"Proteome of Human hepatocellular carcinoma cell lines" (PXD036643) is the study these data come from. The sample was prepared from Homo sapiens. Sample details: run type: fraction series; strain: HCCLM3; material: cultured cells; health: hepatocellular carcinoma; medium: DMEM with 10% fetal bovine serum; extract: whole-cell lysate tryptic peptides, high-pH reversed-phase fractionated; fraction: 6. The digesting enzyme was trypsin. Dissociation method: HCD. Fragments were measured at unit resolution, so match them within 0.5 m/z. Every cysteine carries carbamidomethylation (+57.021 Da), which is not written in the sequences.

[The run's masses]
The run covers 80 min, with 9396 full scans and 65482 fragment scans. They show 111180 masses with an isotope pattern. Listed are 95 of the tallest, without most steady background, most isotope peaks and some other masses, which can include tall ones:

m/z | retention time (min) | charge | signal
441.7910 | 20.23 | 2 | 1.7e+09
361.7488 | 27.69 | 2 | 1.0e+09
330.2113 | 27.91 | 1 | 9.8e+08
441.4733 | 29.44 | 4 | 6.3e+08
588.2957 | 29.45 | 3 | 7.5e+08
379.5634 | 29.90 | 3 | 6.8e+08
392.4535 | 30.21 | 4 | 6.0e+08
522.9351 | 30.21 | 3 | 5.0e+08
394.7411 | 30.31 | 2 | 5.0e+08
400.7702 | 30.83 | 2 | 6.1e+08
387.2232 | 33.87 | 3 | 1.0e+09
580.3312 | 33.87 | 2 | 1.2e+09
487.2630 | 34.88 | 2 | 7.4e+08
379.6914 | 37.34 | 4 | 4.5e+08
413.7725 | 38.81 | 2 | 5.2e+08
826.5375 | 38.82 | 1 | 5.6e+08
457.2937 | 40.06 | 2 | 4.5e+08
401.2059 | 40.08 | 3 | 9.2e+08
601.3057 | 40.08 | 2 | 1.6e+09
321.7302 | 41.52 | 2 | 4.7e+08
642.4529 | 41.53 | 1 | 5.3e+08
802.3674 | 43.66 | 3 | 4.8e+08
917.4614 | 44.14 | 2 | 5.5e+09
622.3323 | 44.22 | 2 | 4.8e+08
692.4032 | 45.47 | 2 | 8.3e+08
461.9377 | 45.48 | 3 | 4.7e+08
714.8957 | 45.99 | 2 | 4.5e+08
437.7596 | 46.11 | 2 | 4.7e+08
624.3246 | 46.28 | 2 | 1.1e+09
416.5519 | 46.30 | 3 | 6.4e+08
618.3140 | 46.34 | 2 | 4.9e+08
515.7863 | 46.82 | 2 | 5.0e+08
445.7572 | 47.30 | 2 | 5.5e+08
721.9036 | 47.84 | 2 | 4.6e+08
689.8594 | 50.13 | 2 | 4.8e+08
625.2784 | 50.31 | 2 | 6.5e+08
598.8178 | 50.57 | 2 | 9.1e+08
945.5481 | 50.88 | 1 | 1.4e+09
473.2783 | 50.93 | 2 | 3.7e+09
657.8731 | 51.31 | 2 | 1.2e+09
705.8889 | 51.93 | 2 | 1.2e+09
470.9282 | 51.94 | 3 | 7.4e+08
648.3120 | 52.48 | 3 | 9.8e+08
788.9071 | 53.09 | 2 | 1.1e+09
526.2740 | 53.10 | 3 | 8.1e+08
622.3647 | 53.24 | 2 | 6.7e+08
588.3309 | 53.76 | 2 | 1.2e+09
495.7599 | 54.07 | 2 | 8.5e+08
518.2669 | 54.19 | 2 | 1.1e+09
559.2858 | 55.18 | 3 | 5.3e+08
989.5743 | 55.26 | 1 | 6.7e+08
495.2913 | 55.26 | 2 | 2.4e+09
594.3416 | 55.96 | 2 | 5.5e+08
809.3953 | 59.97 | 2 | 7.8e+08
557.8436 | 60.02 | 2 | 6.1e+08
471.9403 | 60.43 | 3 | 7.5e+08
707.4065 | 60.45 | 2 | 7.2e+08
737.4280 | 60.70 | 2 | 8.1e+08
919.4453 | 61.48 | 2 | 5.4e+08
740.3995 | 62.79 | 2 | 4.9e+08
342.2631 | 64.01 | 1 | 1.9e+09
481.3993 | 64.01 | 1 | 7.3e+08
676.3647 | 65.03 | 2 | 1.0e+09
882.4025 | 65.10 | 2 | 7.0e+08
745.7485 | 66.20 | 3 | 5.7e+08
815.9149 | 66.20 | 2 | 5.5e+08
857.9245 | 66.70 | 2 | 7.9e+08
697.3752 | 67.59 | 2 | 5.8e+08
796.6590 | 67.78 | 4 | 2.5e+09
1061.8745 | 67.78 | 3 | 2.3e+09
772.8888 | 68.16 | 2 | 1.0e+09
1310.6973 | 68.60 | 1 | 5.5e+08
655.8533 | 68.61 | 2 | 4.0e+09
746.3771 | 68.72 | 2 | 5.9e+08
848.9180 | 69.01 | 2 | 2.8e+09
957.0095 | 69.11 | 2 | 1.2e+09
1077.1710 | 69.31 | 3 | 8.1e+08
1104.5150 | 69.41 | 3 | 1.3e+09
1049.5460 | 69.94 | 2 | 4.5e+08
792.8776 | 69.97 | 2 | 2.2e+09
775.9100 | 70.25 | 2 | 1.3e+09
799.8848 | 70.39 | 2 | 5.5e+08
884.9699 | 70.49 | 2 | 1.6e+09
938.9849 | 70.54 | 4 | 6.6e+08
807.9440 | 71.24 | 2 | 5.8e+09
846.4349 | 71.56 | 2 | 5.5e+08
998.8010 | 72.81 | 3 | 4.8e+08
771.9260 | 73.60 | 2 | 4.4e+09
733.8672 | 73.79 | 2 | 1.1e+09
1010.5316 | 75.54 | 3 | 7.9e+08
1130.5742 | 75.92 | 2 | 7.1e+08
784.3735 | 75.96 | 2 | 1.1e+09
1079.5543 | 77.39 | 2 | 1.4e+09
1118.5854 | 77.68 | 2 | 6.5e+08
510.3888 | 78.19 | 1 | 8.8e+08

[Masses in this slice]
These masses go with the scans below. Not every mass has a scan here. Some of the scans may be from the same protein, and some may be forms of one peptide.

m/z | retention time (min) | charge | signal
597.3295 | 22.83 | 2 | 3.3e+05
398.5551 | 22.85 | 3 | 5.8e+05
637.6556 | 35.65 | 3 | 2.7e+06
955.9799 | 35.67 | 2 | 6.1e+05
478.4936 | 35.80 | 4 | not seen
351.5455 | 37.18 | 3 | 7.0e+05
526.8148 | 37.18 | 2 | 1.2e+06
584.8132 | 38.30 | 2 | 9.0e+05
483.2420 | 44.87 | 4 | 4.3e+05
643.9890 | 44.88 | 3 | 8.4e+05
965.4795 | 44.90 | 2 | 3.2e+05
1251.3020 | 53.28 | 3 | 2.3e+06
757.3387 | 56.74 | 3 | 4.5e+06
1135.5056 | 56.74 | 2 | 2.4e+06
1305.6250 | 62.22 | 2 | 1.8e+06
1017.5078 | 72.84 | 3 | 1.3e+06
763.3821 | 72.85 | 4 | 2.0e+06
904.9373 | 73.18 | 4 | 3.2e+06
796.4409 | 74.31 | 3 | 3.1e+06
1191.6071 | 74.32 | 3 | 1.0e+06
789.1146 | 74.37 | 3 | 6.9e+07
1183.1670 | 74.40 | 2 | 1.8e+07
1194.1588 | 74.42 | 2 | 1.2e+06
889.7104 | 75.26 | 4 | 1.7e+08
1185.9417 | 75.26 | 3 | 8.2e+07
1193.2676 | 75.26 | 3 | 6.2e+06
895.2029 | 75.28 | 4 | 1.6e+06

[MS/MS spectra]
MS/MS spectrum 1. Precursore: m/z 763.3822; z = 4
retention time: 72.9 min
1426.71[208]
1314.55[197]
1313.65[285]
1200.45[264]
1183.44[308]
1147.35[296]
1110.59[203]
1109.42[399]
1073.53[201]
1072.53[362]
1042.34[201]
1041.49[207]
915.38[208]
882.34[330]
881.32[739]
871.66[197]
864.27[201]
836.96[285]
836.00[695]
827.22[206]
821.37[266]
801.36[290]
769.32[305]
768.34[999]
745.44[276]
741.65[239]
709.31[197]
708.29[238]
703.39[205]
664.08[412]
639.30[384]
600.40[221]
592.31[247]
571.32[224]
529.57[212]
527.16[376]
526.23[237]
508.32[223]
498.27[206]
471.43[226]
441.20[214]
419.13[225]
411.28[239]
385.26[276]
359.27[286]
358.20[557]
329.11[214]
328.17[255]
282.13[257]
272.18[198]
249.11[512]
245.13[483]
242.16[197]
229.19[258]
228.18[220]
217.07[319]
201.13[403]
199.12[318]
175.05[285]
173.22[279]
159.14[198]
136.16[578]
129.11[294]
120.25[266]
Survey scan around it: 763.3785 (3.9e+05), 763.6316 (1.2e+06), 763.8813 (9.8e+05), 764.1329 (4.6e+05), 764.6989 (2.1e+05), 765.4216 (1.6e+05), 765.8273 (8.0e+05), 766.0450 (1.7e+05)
Matches:
1. SGHEDLELLDLSAPFLIQGTIHHYGCK - 0.99
Source protein: Protection of telomeres protein 1 (POT1, Q9NUX5)
Peak labels: y1-H2O at 129.11 | Imm-Y at 136.16 | b3 at 282.13 | b4 at 411.28 | b8++ at 441.20 | y8++ or b5-H2O at 508.32 | b5 at 526.23 | y4 at 527.16 | b6 at 639.30 | b7 at 768.34 | b7 M+1 at 769.32 | y6 at 801.36 | y14++ at 836.00 | y15++ at 871.66 | b8 at 881.32 | b8 M+1 at 882.34 | y16++ or b25+++ at 915.38 | y9 at 1072.53 | y9 M+1 at 1073.53 | b10 at 1109.42 | b10 M+1 at 1110.59 | y10 at 1200.45 | y11 at 1313.65 | y11 M+1 at 1314.55 | y12 at 1426.71

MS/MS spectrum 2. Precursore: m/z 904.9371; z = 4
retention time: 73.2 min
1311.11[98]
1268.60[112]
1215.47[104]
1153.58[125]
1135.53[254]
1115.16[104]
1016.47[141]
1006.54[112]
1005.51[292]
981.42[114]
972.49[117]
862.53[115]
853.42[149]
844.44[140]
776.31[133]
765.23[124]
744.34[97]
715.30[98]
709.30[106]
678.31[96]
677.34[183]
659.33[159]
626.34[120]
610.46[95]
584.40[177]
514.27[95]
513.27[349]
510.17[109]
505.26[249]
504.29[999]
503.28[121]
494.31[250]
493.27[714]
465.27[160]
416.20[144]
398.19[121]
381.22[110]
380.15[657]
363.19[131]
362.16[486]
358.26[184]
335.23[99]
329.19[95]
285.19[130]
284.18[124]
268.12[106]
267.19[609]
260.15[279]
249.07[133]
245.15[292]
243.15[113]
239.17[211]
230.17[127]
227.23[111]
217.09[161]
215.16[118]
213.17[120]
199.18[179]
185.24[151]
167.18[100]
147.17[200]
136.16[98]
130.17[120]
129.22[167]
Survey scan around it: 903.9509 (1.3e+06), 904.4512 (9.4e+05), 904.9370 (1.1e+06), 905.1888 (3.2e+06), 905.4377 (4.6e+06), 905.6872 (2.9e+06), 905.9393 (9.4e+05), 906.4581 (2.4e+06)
Matches:
1. HELLPSVNDITAVGPAHFYATN[+0.9840]DHYFSDPFLK - 0.70
Source protein: Serum paraoxonase/arylesterase 2 (PON2, Q15165), if the peptide is right
Peak labels: Imm-Y at 136.16 | y1 at 147.17 | a2 at 239.17 | y2-NH3 at 243.15 | b2-H2O at 249.07 | y2 at 260.15 | b2 at 267.19 | b3-H2O at 362.16 | b3-H2O M+1 at 363.19 | b3 at 380.15 | b3 M+1 at 381.22 | a4 at 465.27 | b4 at 493.27 | b4 M+1 at 494.31 | b9++ at 503.28 | y4 at 504.29 | y4 M+1 at 505.26 | b11++ at 610.46 | b6-H2O at 659.33 | b6 at 677.34 | b6 M+1 at 678.31 | b7 at 776.31 | y7 at 853.42 | b9 at 1005.51 | b9 M+1 at 1006.54 | y8 at 1016.47 | y9-H2O at 1135.53 | y9 at 1153.58 | y10 at 1268.60

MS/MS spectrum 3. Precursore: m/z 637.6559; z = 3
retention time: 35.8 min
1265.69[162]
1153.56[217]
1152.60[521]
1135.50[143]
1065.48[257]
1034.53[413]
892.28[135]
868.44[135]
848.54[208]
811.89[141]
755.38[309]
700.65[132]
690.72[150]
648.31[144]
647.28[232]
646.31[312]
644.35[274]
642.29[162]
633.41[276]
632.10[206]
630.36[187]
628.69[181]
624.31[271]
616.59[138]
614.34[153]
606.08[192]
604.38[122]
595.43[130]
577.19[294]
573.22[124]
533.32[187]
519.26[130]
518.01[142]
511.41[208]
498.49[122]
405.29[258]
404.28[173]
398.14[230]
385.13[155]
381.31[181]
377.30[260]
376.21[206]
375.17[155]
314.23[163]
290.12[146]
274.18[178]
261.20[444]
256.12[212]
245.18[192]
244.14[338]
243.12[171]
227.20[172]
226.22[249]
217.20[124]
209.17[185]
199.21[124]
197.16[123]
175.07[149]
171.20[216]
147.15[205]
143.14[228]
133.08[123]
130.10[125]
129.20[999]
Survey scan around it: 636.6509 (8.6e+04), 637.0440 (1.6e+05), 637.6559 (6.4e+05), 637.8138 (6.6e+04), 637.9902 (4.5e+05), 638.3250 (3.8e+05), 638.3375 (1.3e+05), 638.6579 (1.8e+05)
Matches:
1. KDSAMLLSGCSHLLHNK - 0.99
Source protein: UDP-glucuronosyltransferase 1A1 (UGT1A1, P22309)
Peak labels: y1-H2O at 129.20 | y1 at 147.15 | b2-H2O at 226.22 | y2-H2O at 243.12 | b2 at 244.14 | y4++ at 256.12 | y2 at 261.20 | b3-NH3 at 314.23 | y6++ or y3-NH3 at 381.31 | y10+++ or b4-NH3 at 385.13 | y3 at 398.14 | y4 at 511.41 | b5 or y9++ at 533.32 | y10++ at 577.19 | y5 at 624.31 | y11++ at 633.41 | b12++ at 644.35 | b6 at 646.31 | y13++ at 755.38 | y7 at 848.54 | y16++ at 892.28 | y9 at 1065.48 | y10 at 1152.60 | y10 M+1 at 1153.56 | y11 at 1265.69

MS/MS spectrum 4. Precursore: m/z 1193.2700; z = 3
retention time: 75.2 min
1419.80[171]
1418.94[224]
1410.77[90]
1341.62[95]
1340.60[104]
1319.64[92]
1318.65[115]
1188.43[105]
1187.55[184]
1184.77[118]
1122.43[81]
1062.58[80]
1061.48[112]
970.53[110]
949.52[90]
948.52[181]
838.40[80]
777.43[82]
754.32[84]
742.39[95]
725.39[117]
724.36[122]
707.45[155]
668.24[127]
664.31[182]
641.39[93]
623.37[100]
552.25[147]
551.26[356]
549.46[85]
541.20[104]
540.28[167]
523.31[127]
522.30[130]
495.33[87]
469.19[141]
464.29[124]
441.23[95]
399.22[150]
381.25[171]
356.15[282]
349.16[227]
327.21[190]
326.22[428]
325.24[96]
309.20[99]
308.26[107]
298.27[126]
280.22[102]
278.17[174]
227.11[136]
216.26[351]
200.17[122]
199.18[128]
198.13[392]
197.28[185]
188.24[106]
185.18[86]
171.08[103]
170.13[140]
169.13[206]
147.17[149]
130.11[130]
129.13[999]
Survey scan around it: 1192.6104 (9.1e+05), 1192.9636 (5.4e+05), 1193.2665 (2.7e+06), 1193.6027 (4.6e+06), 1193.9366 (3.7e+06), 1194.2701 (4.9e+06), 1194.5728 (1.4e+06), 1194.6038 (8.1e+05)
Matches:
1. QSKPVTTPEEIAQVATISANGDKEIGNIISDAMK with a sodium ion in place of a proton (+21.982 Da); the site is not settled - 0.90
Source protein: 60 kDa heat shock protein, mitochondrial (HSPD1, P10809)
Peak labels: y1-H2O at 129.13 | y1 at 147.17 | b2-H2O at 198.13 | b2 at 216.26 | y2 at 278.17 | b3-H2O at 326.22 | y3 at 349.16 | b4 at 441.23 | y4 at 464.29 | b5-H2O at 522.30 | b5 at 540.28 | b10++ at 549.46 | y5 at 551.26 | y5 M+1 at 552.25 | b6-H2O at 623.37 | b6 at 641.39 | y6 at 664.31 | b7 at 742.39 | y7 at 777.43 | y9 at 948.52 | y10 at 1061.48 | y10 M+1 at 1062.58 | y23++ at 1184.77 | precursor-H2O+++ at 1187.55 | y12 at 1318.65 | y12 M+1 at 1319.64 | y27++ at 1418.94

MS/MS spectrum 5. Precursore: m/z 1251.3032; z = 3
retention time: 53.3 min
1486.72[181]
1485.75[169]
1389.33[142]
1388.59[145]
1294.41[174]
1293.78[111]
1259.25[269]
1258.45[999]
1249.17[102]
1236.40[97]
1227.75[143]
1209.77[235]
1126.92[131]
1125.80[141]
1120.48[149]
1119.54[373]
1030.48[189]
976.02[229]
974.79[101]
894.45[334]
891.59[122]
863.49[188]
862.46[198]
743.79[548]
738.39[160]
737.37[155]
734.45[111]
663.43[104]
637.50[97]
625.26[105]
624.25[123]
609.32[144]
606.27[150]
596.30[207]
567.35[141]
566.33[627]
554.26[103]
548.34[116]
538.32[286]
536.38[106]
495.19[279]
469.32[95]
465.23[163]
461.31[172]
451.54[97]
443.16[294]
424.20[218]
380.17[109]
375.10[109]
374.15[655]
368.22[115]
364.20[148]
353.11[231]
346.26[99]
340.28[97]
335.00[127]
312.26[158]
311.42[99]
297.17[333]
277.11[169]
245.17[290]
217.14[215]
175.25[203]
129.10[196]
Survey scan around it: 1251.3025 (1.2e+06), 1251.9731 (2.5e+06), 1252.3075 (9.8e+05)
Matches:
1. LSQPFESYITAPPGTAAAPAKPAPPATPGAPTSPAEHR - 0.90
Source protein: Distal membrane-arm assembly complex protein 1 (DMAC1, Q96GE9)
Peak labels: y1 at 175.25 | y2 at 312.26 | y3-NH3 at 424.20 | y4-NH3 at 495.19 | y5 at 609.32 | y15++ at 743.79 | y18++ at 891.59 | y8 at 894.45 | y11 at 1119.54 | y11 M+1 at 1120.48 | y26++ at 1209.77 | y27++ at 1258.45 | y28++ at 1293.78 | y14 at 1388.59 | y15 at 1485.75 | y15 M+1 at 1486.72

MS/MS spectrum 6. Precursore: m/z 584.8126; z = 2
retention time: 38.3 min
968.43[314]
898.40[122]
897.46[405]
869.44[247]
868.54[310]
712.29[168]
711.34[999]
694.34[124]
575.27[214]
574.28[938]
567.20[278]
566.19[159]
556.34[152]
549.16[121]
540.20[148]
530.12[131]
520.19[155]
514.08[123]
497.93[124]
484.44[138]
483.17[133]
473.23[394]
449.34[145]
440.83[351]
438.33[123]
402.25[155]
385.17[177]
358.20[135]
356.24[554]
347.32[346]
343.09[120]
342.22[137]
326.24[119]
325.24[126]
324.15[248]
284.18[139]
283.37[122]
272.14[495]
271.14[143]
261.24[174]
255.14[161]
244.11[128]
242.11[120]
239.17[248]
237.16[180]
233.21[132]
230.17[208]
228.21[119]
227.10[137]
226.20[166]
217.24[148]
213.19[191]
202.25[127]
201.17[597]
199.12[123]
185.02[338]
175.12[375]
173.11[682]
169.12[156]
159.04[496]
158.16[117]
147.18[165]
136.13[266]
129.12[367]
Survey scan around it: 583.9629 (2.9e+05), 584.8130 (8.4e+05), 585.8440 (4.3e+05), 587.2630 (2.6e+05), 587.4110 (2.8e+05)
Matches:
1. SLAWHTALNR - 0.99
Source protein: Rotatin (RTTN, Q86VV8)
Peak labels: Imm-W at 159.04 | a2 at 173.11 | y1 at 175.12 | b2 at 201.17 | a3 at 244.11 | y2-H2O at 271.14 | b3 at 272.14 | y6++ at 356.24 | y3-NH3 at 385.17 | y3 at 402.25 | b8++ at 440.83 | y7++ at 449.34 | y4 at 473.23 | y5-H2O at 556.34 | y5 at 574.28 | y5 M+1 at 575.27 | y6-NH3 at 694.34 | y6 at 711.34 | y6 M+1 at 712.29 | y7 at 897.46 | y7 M+1 at 898.40 | y8 at 968.43

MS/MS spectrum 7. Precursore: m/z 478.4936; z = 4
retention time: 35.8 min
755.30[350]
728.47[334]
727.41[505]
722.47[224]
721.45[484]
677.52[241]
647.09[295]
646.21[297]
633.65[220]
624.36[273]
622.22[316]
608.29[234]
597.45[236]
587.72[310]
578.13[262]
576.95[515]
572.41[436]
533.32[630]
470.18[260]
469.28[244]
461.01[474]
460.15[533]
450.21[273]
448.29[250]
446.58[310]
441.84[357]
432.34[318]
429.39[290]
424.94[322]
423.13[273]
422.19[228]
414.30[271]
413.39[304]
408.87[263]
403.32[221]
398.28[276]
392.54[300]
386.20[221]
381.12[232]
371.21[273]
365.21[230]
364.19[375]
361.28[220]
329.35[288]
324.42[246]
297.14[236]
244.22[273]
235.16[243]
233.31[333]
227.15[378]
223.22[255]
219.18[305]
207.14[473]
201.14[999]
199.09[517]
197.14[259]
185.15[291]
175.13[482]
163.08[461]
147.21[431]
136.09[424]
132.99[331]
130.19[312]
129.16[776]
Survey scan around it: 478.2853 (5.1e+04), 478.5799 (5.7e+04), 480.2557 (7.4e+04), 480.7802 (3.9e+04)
Same neutral mass as scan 3, at another charge and at about the same time. The peaks in common include that scan's b2, b6, y1, y3, y5, y10++, y11++ and y13++.
Matches:
1. KDSAMLLSGCSHLLHNK - 0.99
Source protein: UDP-glucuronosyltransferase 1A1 (UGT1A1, P22309)
Peak labels: y1 at 147.21 | b2 at 244.22 | y3-NH3 or y6++ at 381.12 | y3 at 398.28 | b5 or y9++ at 533.32 | y10++ at 576.95 | y5 at 624.36 | y11++ at 633.65 | b6 at 646.21 | y13++ at 755.30

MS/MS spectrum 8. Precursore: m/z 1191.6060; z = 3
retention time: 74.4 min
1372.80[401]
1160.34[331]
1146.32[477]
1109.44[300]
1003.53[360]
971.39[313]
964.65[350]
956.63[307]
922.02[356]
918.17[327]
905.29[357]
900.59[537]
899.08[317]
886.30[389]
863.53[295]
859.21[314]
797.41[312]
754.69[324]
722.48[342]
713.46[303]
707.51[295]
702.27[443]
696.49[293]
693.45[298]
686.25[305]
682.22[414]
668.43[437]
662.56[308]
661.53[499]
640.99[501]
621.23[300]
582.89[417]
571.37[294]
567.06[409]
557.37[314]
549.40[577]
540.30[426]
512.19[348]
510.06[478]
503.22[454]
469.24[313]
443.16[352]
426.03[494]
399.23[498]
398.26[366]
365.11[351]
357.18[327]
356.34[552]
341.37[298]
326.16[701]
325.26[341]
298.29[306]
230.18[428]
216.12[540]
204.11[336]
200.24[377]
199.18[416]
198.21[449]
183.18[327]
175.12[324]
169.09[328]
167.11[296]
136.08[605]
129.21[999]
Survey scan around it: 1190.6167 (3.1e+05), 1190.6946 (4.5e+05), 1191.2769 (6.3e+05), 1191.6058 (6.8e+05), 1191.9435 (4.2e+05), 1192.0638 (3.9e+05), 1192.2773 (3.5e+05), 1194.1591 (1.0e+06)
Matches: no confident match

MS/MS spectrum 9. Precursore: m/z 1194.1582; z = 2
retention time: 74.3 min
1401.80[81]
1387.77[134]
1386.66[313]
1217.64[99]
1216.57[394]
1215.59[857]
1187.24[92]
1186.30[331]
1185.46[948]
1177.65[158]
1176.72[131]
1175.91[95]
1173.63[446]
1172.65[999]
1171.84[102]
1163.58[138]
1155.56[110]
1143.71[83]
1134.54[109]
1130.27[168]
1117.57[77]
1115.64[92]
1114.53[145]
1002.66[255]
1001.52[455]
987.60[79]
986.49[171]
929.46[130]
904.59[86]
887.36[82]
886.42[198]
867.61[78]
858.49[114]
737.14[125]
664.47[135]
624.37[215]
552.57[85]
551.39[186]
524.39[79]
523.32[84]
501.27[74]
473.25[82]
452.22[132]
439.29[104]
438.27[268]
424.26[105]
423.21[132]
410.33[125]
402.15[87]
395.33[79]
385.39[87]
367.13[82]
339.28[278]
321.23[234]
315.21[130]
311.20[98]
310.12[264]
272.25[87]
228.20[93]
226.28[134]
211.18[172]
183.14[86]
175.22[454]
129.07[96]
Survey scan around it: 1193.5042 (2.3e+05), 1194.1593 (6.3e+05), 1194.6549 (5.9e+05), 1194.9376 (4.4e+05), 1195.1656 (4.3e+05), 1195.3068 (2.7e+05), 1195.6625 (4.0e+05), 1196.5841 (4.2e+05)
Matches:
1. KPLVIIAEDVDGEALSTLVLNR with a sodium ion in place of a proton (+21.982 Da) (unlocalised) - 0.90
Source protein: 60 kDa heat shock protein, mitochondrial (HSPD1, P10809)
Peak labels: y1 at 175.22 | b3-H2O at 321.23 | b3 at 339.28 | y3 at 402.15 | a4 at 410.33 | b4 at 438.27 | b4 M+1 at 439.29 | y4 at 501.27 | a5 at 523.32 | b5 at 551.39 | b5 M+1 at 552.57 | b6 at 664.47 | a8 at 858.49 | b8 at 886.42 | b8 M+1 at 887.36 | y9 at 986.49 | y9 M+1 at 987.60 | b9 at 1001.52 | b9 M+1 at 1002.66 | y10 at 1115.64 | y21++ at 1130.27 | y11-NH3 at 1155.56 | y11 at 1172.65 | y11 M+1 at 1173.63 | precursor-H2O++ at 1185.46 | b11 at 1215.59 | b11 M+1 at 1216.57 | y13 at 1386.66 | y13 M+1 at 1387.77 | b13 at 1401.80

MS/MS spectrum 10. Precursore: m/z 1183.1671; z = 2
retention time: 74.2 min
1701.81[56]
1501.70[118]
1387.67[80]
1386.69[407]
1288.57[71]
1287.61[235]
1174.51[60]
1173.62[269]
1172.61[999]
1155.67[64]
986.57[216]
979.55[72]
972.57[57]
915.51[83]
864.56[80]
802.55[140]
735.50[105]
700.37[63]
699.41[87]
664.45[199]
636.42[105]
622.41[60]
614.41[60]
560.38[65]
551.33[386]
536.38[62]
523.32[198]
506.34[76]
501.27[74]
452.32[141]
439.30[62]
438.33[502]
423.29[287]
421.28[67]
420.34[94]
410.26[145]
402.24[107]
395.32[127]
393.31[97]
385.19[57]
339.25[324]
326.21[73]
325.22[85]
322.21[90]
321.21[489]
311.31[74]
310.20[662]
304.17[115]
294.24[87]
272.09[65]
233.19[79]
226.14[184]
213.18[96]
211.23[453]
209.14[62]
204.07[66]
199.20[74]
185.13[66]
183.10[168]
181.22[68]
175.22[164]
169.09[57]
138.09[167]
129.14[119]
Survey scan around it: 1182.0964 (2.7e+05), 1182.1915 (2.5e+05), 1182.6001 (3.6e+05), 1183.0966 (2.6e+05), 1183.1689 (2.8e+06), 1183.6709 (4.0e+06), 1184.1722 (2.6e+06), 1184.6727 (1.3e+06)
Against scan 9, the neutral mass is about 21.98 Da lighter. Shared peaks include scan 9's b5, b6, y1, y3, y4, y9, y11 and y13. Shifted by that mass: scan 9's b8 to 864.56, b9 to 979.55.
Matches:
1. KPLVIIAEDVDGEALSTLVLNR - 0.99
Source protein: 60 kDa heat shock protein, mitochondrial (HSPD1, P10809)
Peak labels: y1 at 175.22 | b2-NH3 at 209.14 | b2 at 226.14 | y2-NH3 at 272.09 | b3-H2O at 321.21 | b3 at 339.25 | y3-NH3 at 385.19 | y3 at 402.24 | a4 at 410.26 | b4-H2O at 420.34 | b4 at 438.33 | b4 M+1 at 439.30 | y4 at 501.27 | a5 at 523.32 | b5 at 551.33 | y5 at 614.41 | a6 at 636.42 | b6 at 664.45 | b7 at 735.50 | y7 at 802.55 | b8 at 864.56 | y8 at 915.51 | b9 at 979.55 | y9 at 986.57 | y11-NH3 at 1155.67 | y11 at 1172.61 | y11 M+1 at 1173.62 | y12 at 1287.61 | y12 M+1 at 1288.57 | y13 at 1386.69 | y13 M+1 at 1387.67 | y14 at 1501.70 | y16 at 1701.81

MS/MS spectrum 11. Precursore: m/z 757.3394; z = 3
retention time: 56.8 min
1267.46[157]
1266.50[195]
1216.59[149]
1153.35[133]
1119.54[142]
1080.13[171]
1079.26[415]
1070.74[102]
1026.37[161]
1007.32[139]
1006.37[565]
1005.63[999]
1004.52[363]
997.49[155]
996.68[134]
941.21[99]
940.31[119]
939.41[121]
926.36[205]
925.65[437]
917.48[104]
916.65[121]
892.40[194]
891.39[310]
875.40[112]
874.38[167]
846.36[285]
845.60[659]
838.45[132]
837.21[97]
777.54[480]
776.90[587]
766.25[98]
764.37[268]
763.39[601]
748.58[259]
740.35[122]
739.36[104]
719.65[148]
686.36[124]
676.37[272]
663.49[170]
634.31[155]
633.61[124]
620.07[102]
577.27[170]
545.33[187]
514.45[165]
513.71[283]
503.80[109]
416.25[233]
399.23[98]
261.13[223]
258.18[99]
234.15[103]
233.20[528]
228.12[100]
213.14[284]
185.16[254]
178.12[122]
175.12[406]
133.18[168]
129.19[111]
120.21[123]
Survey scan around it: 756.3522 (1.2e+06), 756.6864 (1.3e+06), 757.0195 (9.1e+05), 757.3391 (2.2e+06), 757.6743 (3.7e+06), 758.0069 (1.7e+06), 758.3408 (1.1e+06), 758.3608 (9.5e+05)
Matches:
1. IFCCHGGLSPDLQSMEQIR with a sodium ion in place of a proton (+21.982 Da) (unlocalised) - 0.90
Source protein: Serine/threonine-protein phosphatase PP1-alpha catalytic subunit (PPP1CA, P62136) (or a close relative)
Peak labels: Imm-F at 120.21 | y1 at 175.12 | a2 at 233.20 | b2 at 261.13 | y3-NH3 at 399.23 | y3 at 416.25 | y4 at 545.33 | y10++ at 620.07 | b11++ at 633.61 | y11++ at 663.49 | y5 at 676.37 | y18+++ or y12++ at 719.65 | y13-H2O++ at 739.36 | y13++ at 748.58 | y6 at 763.39 | y6 M+1 at 764.37 | y14++ at 776.90 | y15++ at 845.60 | y7-NH3 at 874.38 | y7-NH3 M+1 at 875.40 | y7 at 891.39 | y7 M+1 at 892.40 | y16++ at 925.65 | y8 at 1004.52 | y17++ at 1005.63 | y18++ at 1079.26 | b11 at 1266.50 | b11 M+1 at 1267.46

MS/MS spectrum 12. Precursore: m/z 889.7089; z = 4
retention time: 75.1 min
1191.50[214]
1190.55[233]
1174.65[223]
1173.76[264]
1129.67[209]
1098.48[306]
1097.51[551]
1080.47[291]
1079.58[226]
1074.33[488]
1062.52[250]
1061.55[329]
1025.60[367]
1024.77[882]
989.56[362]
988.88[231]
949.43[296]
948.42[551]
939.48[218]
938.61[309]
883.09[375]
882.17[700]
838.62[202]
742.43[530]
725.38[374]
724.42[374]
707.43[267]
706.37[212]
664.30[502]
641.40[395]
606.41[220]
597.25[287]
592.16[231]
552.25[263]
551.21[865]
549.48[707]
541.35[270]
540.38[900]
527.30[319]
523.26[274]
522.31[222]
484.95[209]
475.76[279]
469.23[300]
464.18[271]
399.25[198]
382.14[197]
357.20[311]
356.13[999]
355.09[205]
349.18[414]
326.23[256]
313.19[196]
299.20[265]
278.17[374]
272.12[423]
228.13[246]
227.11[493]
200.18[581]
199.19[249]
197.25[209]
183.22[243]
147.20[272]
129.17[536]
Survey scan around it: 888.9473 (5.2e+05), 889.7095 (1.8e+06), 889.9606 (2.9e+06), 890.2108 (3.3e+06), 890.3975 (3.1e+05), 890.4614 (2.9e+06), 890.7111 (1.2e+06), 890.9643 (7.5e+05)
Compared with scan 4, this peptide measures about 21.98 Da lighter. The peaks in common include scan 4's y1, y2, y3, y4, y5, y6, y9 and y10. Shifted by that mass, divided by the ion's charge: scan 4's y23++ to 1173.76.
Matches:
1. QSKPVTTPEEIAQVATISANGDKEIGNIISDAMK - 0.98
Source protein: 60 kDa heat shock protein, mitochondrial (HSPD1, P10809)
Peak labels: y1-H2O at 129.17 | y1 at 147.20 | y2 at 278.17 | b3-H2O at 326.23 | y3 at 349.18 | y4 at 464.18 | b9++ at 484.95 | b5-H2O at 522.31 | b5-NH3 at 523.26 | b5 at 540.38 | b5 M+1 at 541.35 | b10++ at 549.48 | y5 at 551.21 | y5 M+1 at 552.25 | b6 at 641.40 | y6 at 664.30 | b7-H2O at 724.42 | b7-NH3 at 725.38 | b7 at 742.43 | y16++ at 838.62 | y17++ at 882.17 | y18++ at 938.61 | y9 at 948.42 | y9 M+1 at 949.43 | y19++ at 988.88 | y20++ at 1024.77 | y10 at 1061.55 | y10 M+1 at 1062.52 | y21++ at 1074.33 | b10-H2O at 1079.58 | b10-NH3 at 1080.47 | b10 at 1097.51 | b10 M+1 at 1098.48 | y23++ at 1173.76 | y11 at 1190.55 | y11 M+1 at 1191.50

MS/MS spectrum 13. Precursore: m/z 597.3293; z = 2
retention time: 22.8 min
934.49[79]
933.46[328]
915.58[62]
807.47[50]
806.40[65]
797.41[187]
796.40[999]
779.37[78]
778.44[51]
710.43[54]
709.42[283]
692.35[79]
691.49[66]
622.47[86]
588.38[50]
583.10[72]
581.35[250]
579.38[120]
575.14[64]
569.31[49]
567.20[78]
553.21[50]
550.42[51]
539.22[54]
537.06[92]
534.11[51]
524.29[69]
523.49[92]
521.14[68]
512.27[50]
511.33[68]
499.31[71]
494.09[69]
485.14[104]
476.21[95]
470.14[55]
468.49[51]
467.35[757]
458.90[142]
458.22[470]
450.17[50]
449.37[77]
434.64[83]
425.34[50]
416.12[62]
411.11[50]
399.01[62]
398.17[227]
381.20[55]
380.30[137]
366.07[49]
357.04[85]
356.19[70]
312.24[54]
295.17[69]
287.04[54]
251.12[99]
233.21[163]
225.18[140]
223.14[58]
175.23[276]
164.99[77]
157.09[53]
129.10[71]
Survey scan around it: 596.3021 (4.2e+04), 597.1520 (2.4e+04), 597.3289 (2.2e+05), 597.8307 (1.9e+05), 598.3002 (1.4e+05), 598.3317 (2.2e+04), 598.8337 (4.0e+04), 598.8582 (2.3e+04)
Matches:
1. FLHSQGLVHR - 0.99
Source protein: Dual serine/threonine and tyrosine protein kinase (DSTYK, Q6XUX3)
Peak labels: y1-H2O at 157.09 | y1 at 175.23 | a2 at 233.21 | y2-NH3 at 295.17 | y2 at 312.24 | b3-H2O at 380.30 | b3 at 398.17 | b3 M+1 at 399.01 | y3 at 411.11 | y8-H2O++ at 458.22 | y8++ at 467.35 | b4 at 485.14 | y5 at 581.35 | precursor-H2O++ at 588.38 | y6-NH3 at 692.35 | y6 at 709.42 | y6 M+1 at 710.43 | y7-H2O at 778.44 | y7-NH3 at 779.37 | y7 at 796.40 | y7 M+1 at 797.41 | y8 at 933.46 | y8 M+1 at 934.49

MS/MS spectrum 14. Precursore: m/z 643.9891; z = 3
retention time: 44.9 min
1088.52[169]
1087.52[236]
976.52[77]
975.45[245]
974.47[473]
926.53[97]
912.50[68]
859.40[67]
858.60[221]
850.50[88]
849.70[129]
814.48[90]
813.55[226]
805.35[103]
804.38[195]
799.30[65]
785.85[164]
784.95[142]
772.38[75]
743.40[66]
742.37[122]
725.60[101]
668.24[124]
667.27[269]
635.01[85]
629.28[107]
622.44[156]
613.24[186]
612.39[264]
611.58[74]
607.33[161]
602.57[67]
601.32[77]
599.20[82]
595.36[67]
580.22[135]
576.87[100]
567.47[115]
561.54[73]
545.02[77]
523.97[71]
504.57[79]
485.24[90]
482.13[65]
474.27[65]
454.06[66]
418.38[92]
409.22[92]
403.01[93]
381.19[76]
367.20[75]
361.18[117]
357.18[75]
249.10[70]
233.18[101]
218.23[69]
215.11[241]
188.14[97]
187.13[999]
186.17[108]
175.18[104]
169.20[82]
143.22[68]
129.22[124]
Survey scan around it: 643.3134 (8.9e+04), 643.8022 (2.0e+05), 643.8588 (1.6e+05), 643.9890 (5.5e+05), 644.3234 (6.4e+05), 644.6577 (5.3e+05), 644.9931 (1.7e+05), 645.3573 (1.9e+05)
Matches:
1. TLFTENHLGLHSGNFSR - 0.99
Source protein: Protein FAM83D (FAM83D, Q9H4H8)
Peak labels: y1 at 175.18 | a2 at 187.13 | b2 at 215.11 | y3 at 409.22 | y5 at 580.22 | y6 at 667.27 | y6 M+1 at 668.24 | y14++ at 784.95 | y7 at 804.38 | y7 M+1 at 805.35 | y15++ at 858.60 | y9 at 974.47 | y9 M+1 at 975.45 | y10 at 1087.52 | y10 M+1 at 1088.52

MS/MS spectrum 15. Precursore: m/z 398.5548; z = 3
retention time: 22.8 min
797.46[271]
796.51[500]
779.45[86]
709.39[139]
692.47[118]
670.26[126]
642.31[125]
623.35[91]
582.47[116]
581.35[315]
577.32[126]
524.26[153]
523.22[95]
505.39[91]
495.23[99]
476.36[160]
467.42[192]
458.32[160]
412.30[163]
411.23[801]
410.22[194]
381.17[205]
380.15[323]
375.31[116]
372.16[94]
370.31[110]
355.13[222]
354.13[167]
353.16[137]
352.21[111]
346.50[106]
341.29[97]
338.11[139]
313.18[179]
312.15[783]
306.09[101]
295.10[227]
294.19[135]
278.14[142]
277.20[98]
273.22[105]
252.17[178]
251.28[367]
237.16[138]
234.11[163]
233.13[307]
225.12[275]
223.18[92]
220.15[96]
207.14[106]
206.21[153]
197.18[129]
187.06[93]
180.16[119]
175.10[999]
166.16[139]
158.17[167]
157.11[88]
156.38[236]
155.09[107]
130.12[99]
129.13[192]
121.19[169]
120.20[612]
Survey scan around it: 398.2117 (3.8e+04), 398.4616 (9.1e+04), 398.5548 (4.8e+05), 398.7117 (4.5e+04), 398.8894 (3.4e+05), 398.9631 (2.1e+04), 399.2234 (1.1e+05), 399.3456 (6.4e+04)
Same neutral mass as scan 13, in a different charge state and at about the same time. Shared peaks include that scan's y1, y2, y3, y5, y6, y7 and y8++.
Matches:
1. FLHSQGLVHR - 0.99
Source protein: Dual serine/threonine and tyrosine protein kinase (DSTYK, Q6XUX3)
Peak labels: Imm-F at 120.20 | y1 at 175.10 | a2 at 233.13 | y2-H2O at 294.19 | y2-NH3 at 295.10 | y2 at 312.15 | y6++ at 355.13 | b3-H2O at 380.15 | y3 at 411.23 | y3 M+1 at 412.30 | y8++ at 467.42 | y4 or y9++ at 524.26 | y5 at 581.35 | y5 M+1 at 582.47 | b6 at 670.26 | y6 at 709.39 | y7 at 796.51 | y7 M+1 at 797.46

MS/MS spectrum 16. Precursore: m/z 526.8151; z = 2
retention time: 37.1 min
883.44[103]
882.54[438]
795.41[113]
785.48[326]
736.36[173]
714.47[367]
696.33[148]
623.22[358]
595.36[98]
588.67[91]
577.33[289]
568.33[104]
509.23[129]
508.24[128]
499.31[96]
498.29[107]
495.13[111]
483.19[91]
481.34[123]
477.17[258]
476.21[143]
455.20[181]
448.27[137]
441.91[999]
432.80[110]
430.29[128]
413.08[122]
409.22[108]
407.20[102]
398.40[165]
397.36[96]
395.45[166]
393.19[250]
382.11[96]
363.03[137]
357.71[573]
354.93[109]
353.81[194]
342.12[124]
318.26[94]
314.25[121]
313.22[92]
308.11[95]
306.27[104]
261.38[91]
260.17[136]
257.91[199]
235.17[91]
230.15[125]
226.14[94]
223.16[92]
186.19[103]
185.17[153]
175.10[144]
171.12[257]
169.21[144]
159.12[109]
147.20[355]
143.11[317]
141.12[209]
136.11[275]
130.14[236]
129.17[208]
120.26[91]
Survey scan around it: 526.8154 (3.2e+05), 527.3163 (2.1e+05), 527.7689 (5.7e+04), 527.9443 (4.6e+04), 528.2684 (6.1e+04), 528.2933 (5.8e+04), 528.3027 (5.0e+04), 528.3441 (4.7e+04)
Matches:
1. VAPAHGLFLK - 0.99
Source protein: tRNA pseudouridine synthase-like 1 (PUSL1, Q8N0Z8)
Peak labels: y1-H2O at 129.17 | y1-NH3 at 130.14 | a2 at 143.11 | y1 at 147.20 | b2 at 171.12 | y2 at 260.17 | y6++ at 357.71 | y3 at 407.20 | y8++ at 441.91 | b5 at 476.21 | y5 at 577.33 | y6 at 714.47 | y7 at 785.48 | y8 at 882.54 | y8 M+1 at 883.44

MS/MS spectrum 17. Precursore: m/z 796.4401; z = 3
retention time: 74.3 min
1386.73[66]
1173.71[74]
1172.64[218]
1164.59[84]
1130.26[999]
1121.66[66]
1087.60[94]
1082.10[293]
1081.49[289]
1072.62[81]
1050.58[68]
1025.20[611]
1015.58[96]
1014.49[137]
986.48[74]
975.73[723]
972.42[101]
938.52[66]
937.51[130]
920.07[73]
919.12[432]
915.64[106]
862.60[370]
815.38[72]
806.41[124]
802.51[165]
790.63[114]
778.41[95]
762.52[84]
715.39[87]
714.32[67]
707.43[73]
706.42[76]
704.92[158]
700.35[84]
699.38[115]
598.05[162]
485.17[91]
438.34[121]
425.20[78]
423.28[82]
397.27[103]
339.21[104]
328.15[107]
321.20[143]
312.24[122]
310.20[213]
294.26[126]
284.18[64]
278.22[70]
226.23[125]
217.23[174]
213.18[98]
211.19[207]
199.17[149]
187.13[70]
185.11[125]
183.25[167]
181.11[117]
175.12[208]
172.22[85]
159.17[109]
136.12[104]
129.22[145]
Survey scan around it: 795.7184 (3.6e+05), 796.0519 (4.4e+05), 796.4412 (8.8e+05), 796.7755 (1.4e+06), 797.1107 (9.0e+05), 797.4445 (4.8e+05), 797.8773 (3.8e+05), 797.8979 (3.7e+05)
The same neutral mass as scan 9, in a different charge state and at about the same time. A modification may sit on another residue here, which would move the fragments between the two sites. Recurring here: that scan's b3, b4, y1, y9, y11, y13 and y21++.
Matches:
1. KPLVIIAEDVDGEALSTLVLNR, carrying a sodium ion in place of a proton (+21.982 Da) at an undetermined site - 0.90
Source protein: 60 kDa heat shock protein, mitochondrial (HSPD1, P10809)
Peak labels: y1 at 175.12 | b2 at 226.23 | b3-H2O at 321.20 | b3 at 339.21 | b4 at 438.34 | y6 at 715.39 | y14++ at 762.52 | precursor-H2O+++ at 790.63 | y7 at 802.51 | y16++ at 862.60 | y8 at 915.64 | y17++ at 919.12 | y18++ at 975.73 | y9 at 986.48 | y19++ at 1025.20 | b20++ at 1050.58 | a10 or y20-H2O++ at 1072.62 | y20++ at 1081.49 | y21++ at 1130.26 | y11 at 1172.64 | y11 M+1 at 1173.71 | y13 at 1386.73

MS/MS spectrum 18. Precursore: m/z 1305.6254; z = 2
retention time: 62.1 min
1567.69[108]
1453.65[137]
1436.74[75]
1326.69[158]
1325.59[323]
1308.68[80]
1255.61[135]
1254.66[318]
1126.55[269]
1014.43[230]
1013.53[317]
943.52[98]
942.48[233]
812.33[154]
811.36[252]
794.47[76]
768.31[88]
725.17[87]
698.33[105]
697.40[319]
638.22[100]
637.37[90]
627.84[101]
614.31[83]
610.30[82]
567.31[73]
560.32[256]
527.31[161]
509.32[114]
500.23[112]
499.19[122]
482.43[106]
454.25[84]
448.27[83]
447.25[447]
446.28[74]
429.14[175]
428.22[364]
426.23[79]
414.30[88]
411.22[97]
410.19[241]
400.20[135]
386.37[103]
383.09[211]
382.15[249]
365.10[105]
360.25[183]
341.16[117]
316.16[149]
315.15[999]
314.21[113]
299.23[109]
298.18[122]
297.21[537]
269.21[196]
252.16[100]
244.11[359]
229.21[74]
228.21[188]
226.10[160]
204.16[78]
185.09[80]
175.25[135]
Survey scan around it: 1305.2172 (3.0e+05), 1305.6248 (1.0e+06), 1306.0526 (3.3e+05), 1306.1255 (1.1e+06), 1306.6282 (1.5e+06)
Matches:
1. ENALVQMADANQAQLAMNHLSGQR - 0.99
Source protein: Polypyrimidine tract-binding protein 3 (PTBP3, O95758)
Peak labels: y1 at 175.25 | b2-H2O at 226.10 | b2 at 244.11 | b3-H2O at 297.21 | b3 at 315.15 | y3 at 360.25 | a4 at 400.20 | b4-H2O at 410.19 | b4 at 428.22 | y4 at 447.25 | y4 M+1 at 448.27 | b5-H2O at 509.32 | b5 at 527.31 | y5 at 560.32 | b6-H2O at 637.37 | y6 at 697.40 | y6 M+1 at 698.33 | b7-H2O at 768.31 | y7-NH3 at 794.47 | y7 at 811.36 | y7 M+1 at 812.33 | y8 at 942.48 | y8 M+1 at 943.52 | y9 at 1013.53 | y9 M+1 at 1014.43 | y10 at 1126.55 | y11 at 1254.66 | y11 M+1 at 1255.61 | y12-NH3 at 1308.68 | y12 at 1325.59 | y12 M+1 at 1326.69 | y13-NH3 at 1436.74 | y13 at 1453.65 | y14 at 1567.69

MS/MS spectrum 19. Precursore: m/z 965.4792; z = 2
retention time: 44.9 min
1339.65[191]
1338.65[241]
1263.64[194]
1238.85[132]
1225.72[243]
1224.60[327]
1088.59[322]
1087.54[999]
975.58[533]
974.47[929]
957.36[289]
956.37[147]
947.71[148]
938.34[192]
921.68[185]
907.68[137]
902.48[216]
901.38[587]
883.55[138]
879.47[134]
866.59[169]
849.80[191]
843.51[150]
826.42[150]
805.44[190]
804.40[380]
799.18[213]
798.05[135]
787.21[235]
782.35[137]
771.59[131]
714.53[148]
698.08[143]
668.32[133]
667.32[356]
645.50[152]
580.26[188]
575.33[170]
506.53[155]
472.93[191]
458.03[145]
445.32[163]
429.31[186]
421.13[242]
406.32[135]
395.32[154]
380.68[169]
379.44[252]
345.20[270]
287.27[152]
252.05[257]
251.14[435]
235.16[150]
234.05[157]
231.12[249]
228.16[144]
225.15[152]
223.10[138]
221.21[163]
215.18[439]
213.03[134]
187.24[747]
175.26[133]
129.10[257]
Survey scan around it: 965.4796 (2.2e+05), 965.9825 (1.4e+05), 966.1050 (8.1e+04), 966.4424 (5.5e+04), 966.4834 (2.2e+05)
Same neutral mass as scan 14, at another charge and at about the same time. The peaks in common include scan 14's b2, y5, y6, y7, y9 and y10.
Matches:
1. TLFTENHLGLHSGNFSR - 0.99
Source protein: Protein FAM83D (FAM83D, Q9H4H8)
Peak labels: a2 at 187.24 | b2 at 215.18 | b4-H2O at 445.32 | y5 at 580.26 | y6 at 667.32 | y6 M+1 at 668.32 | y7 at 804.40 | y7 M+1 at 805.44 | b7-NH3 at 826.42 | b7 at 843.51 | y9 at 974.47 | y9 M+1 at 975.58 | y10 at 1087.54 | y10 M+1 at 1088.59 | y11 at 1224.60 | y11 M+1 at 1225.72 | b11 at 1263.64 | y12 at 1338.65 | y12 M+1 at 1339.65

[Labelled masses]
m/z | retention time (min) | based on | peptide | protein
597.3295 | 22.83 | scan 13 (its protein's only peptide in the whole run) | FLHSQGLVHR | DSTYK (rests on one peptide)
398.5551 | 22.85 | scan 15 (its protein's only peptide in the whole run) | FLHSQGLVHR | DSTYK (rests on one peptide)
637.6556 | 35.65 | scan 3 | KDSAMLLSGCSHLLHNK | UGT1A1
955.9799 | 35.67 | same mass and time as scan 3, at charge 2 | KDSAMLLSGCSHLLHNK | UGT1A1
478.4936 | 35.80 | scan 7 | KDSAMLLSGCSHLLHNK | UGT1A1
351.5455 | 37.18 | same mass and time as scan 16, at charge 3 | VAPAHGLFLK | PUSL1
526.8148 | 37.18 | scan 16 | VAPAHGLFLK | PUSL1
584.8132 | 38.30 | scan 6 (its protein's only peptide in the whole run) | SLAWHTALNR | RTTN (rests on one peptide)
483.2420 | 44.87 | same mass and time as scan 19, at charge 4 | TLFTENHLGLHSGNFSR | FAM83D
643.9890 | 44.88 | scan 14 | TLFTENHLGLHSGNFSR | FAM83D
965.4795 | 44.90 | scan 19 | TLFTENHLGLHSGNFSR | FAM83D
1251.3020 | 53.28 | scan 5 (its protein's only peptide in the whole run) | LSQPFESYITAPPGTAAAPAKPAPPATPGAPTSPAEHR | DMAC1 (rests on one peptide)
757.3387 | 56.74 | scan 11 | IFCCHGGLSPDLQSMEQIR and a sodium ion in place of a proton (+21.982 Da), position not fixed by the fragments | PPP1CA (or a close relative)
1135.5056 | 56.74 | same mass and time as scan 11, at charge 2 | IFCCHGGLSPDLQSMEQIR with a sodium ion in place of a proton (+21.982 Da); the site is not settled | PPP1CA (or a close relative)
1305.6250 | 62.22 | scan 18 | ENALVQMADANQAQLAMNHLSGQR | PTBP3
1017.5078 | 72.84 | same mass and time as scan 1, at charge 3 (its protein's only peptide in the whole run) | SGHEDLELLDLSAPFLIQGTIHHYGCK | POT1 (rests on one peptide)
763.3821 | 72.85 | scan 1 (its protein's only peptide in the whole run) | SGHEDLELLDLSAPFLIQGTIHHYGCK | POT1 (rests on one peptide)
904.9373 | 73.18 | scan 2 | HELLPSVNDITAVGPAHFYATN[+0.9840]DHYFSDPFLK (uncertain) | PON2, if the peptide is right
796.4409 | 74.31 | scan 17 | KPLVIIAEDVDGEALSTLVLNR plus a sodium ion in place of a proton (+21.982 Da), site not determined | HSPD1
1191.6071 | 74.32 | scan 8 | unknown | -
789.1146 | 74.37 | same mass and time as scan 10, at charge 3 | KPLVIIAEDVDGEALSTLVLNR | HSPD1
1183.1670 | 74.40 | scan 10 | KPLVIIAEDVDGEALSTLVLNR | HSPD1
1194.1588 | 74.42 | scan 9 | KPLVIIAEDVDGEALSTLVLNR and a sodium ion in place of a proton (+21.982 Da), position not fixed by the fragments | HSPD1
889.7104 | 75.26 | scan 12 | QSKPVTTPEEIAQVATISANGDKEIGNIISDAMK | HSPD1
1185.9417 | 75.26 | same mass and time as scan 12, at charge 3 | QSKPVTTPEEIAQVATISANGDKEIGNIISDAMK | HSPD1
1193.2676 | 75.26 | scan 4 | QSKPVTTPEEIAQVATISANGDKEIGNIISDAMK plus a sodium ion in place of a proton (+21.982 Da), site not determined | HSPD1
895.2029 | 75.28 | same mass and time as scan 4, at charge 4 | QSKPVTTPEEIAQVATISANGDKEIGNIISDAMK and a sodium ion in place of a proton (+21.982 Da), position not fixed by the fragments | HSPD1

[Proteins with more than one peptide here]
- Scans 4, 9, 10, 12 and 17: 2 peptides of 60 kDa heat shock protein, mitochondrial (HSPD1, P10809). These scans cover residues 158-191 and 269-290 of its 573 residues.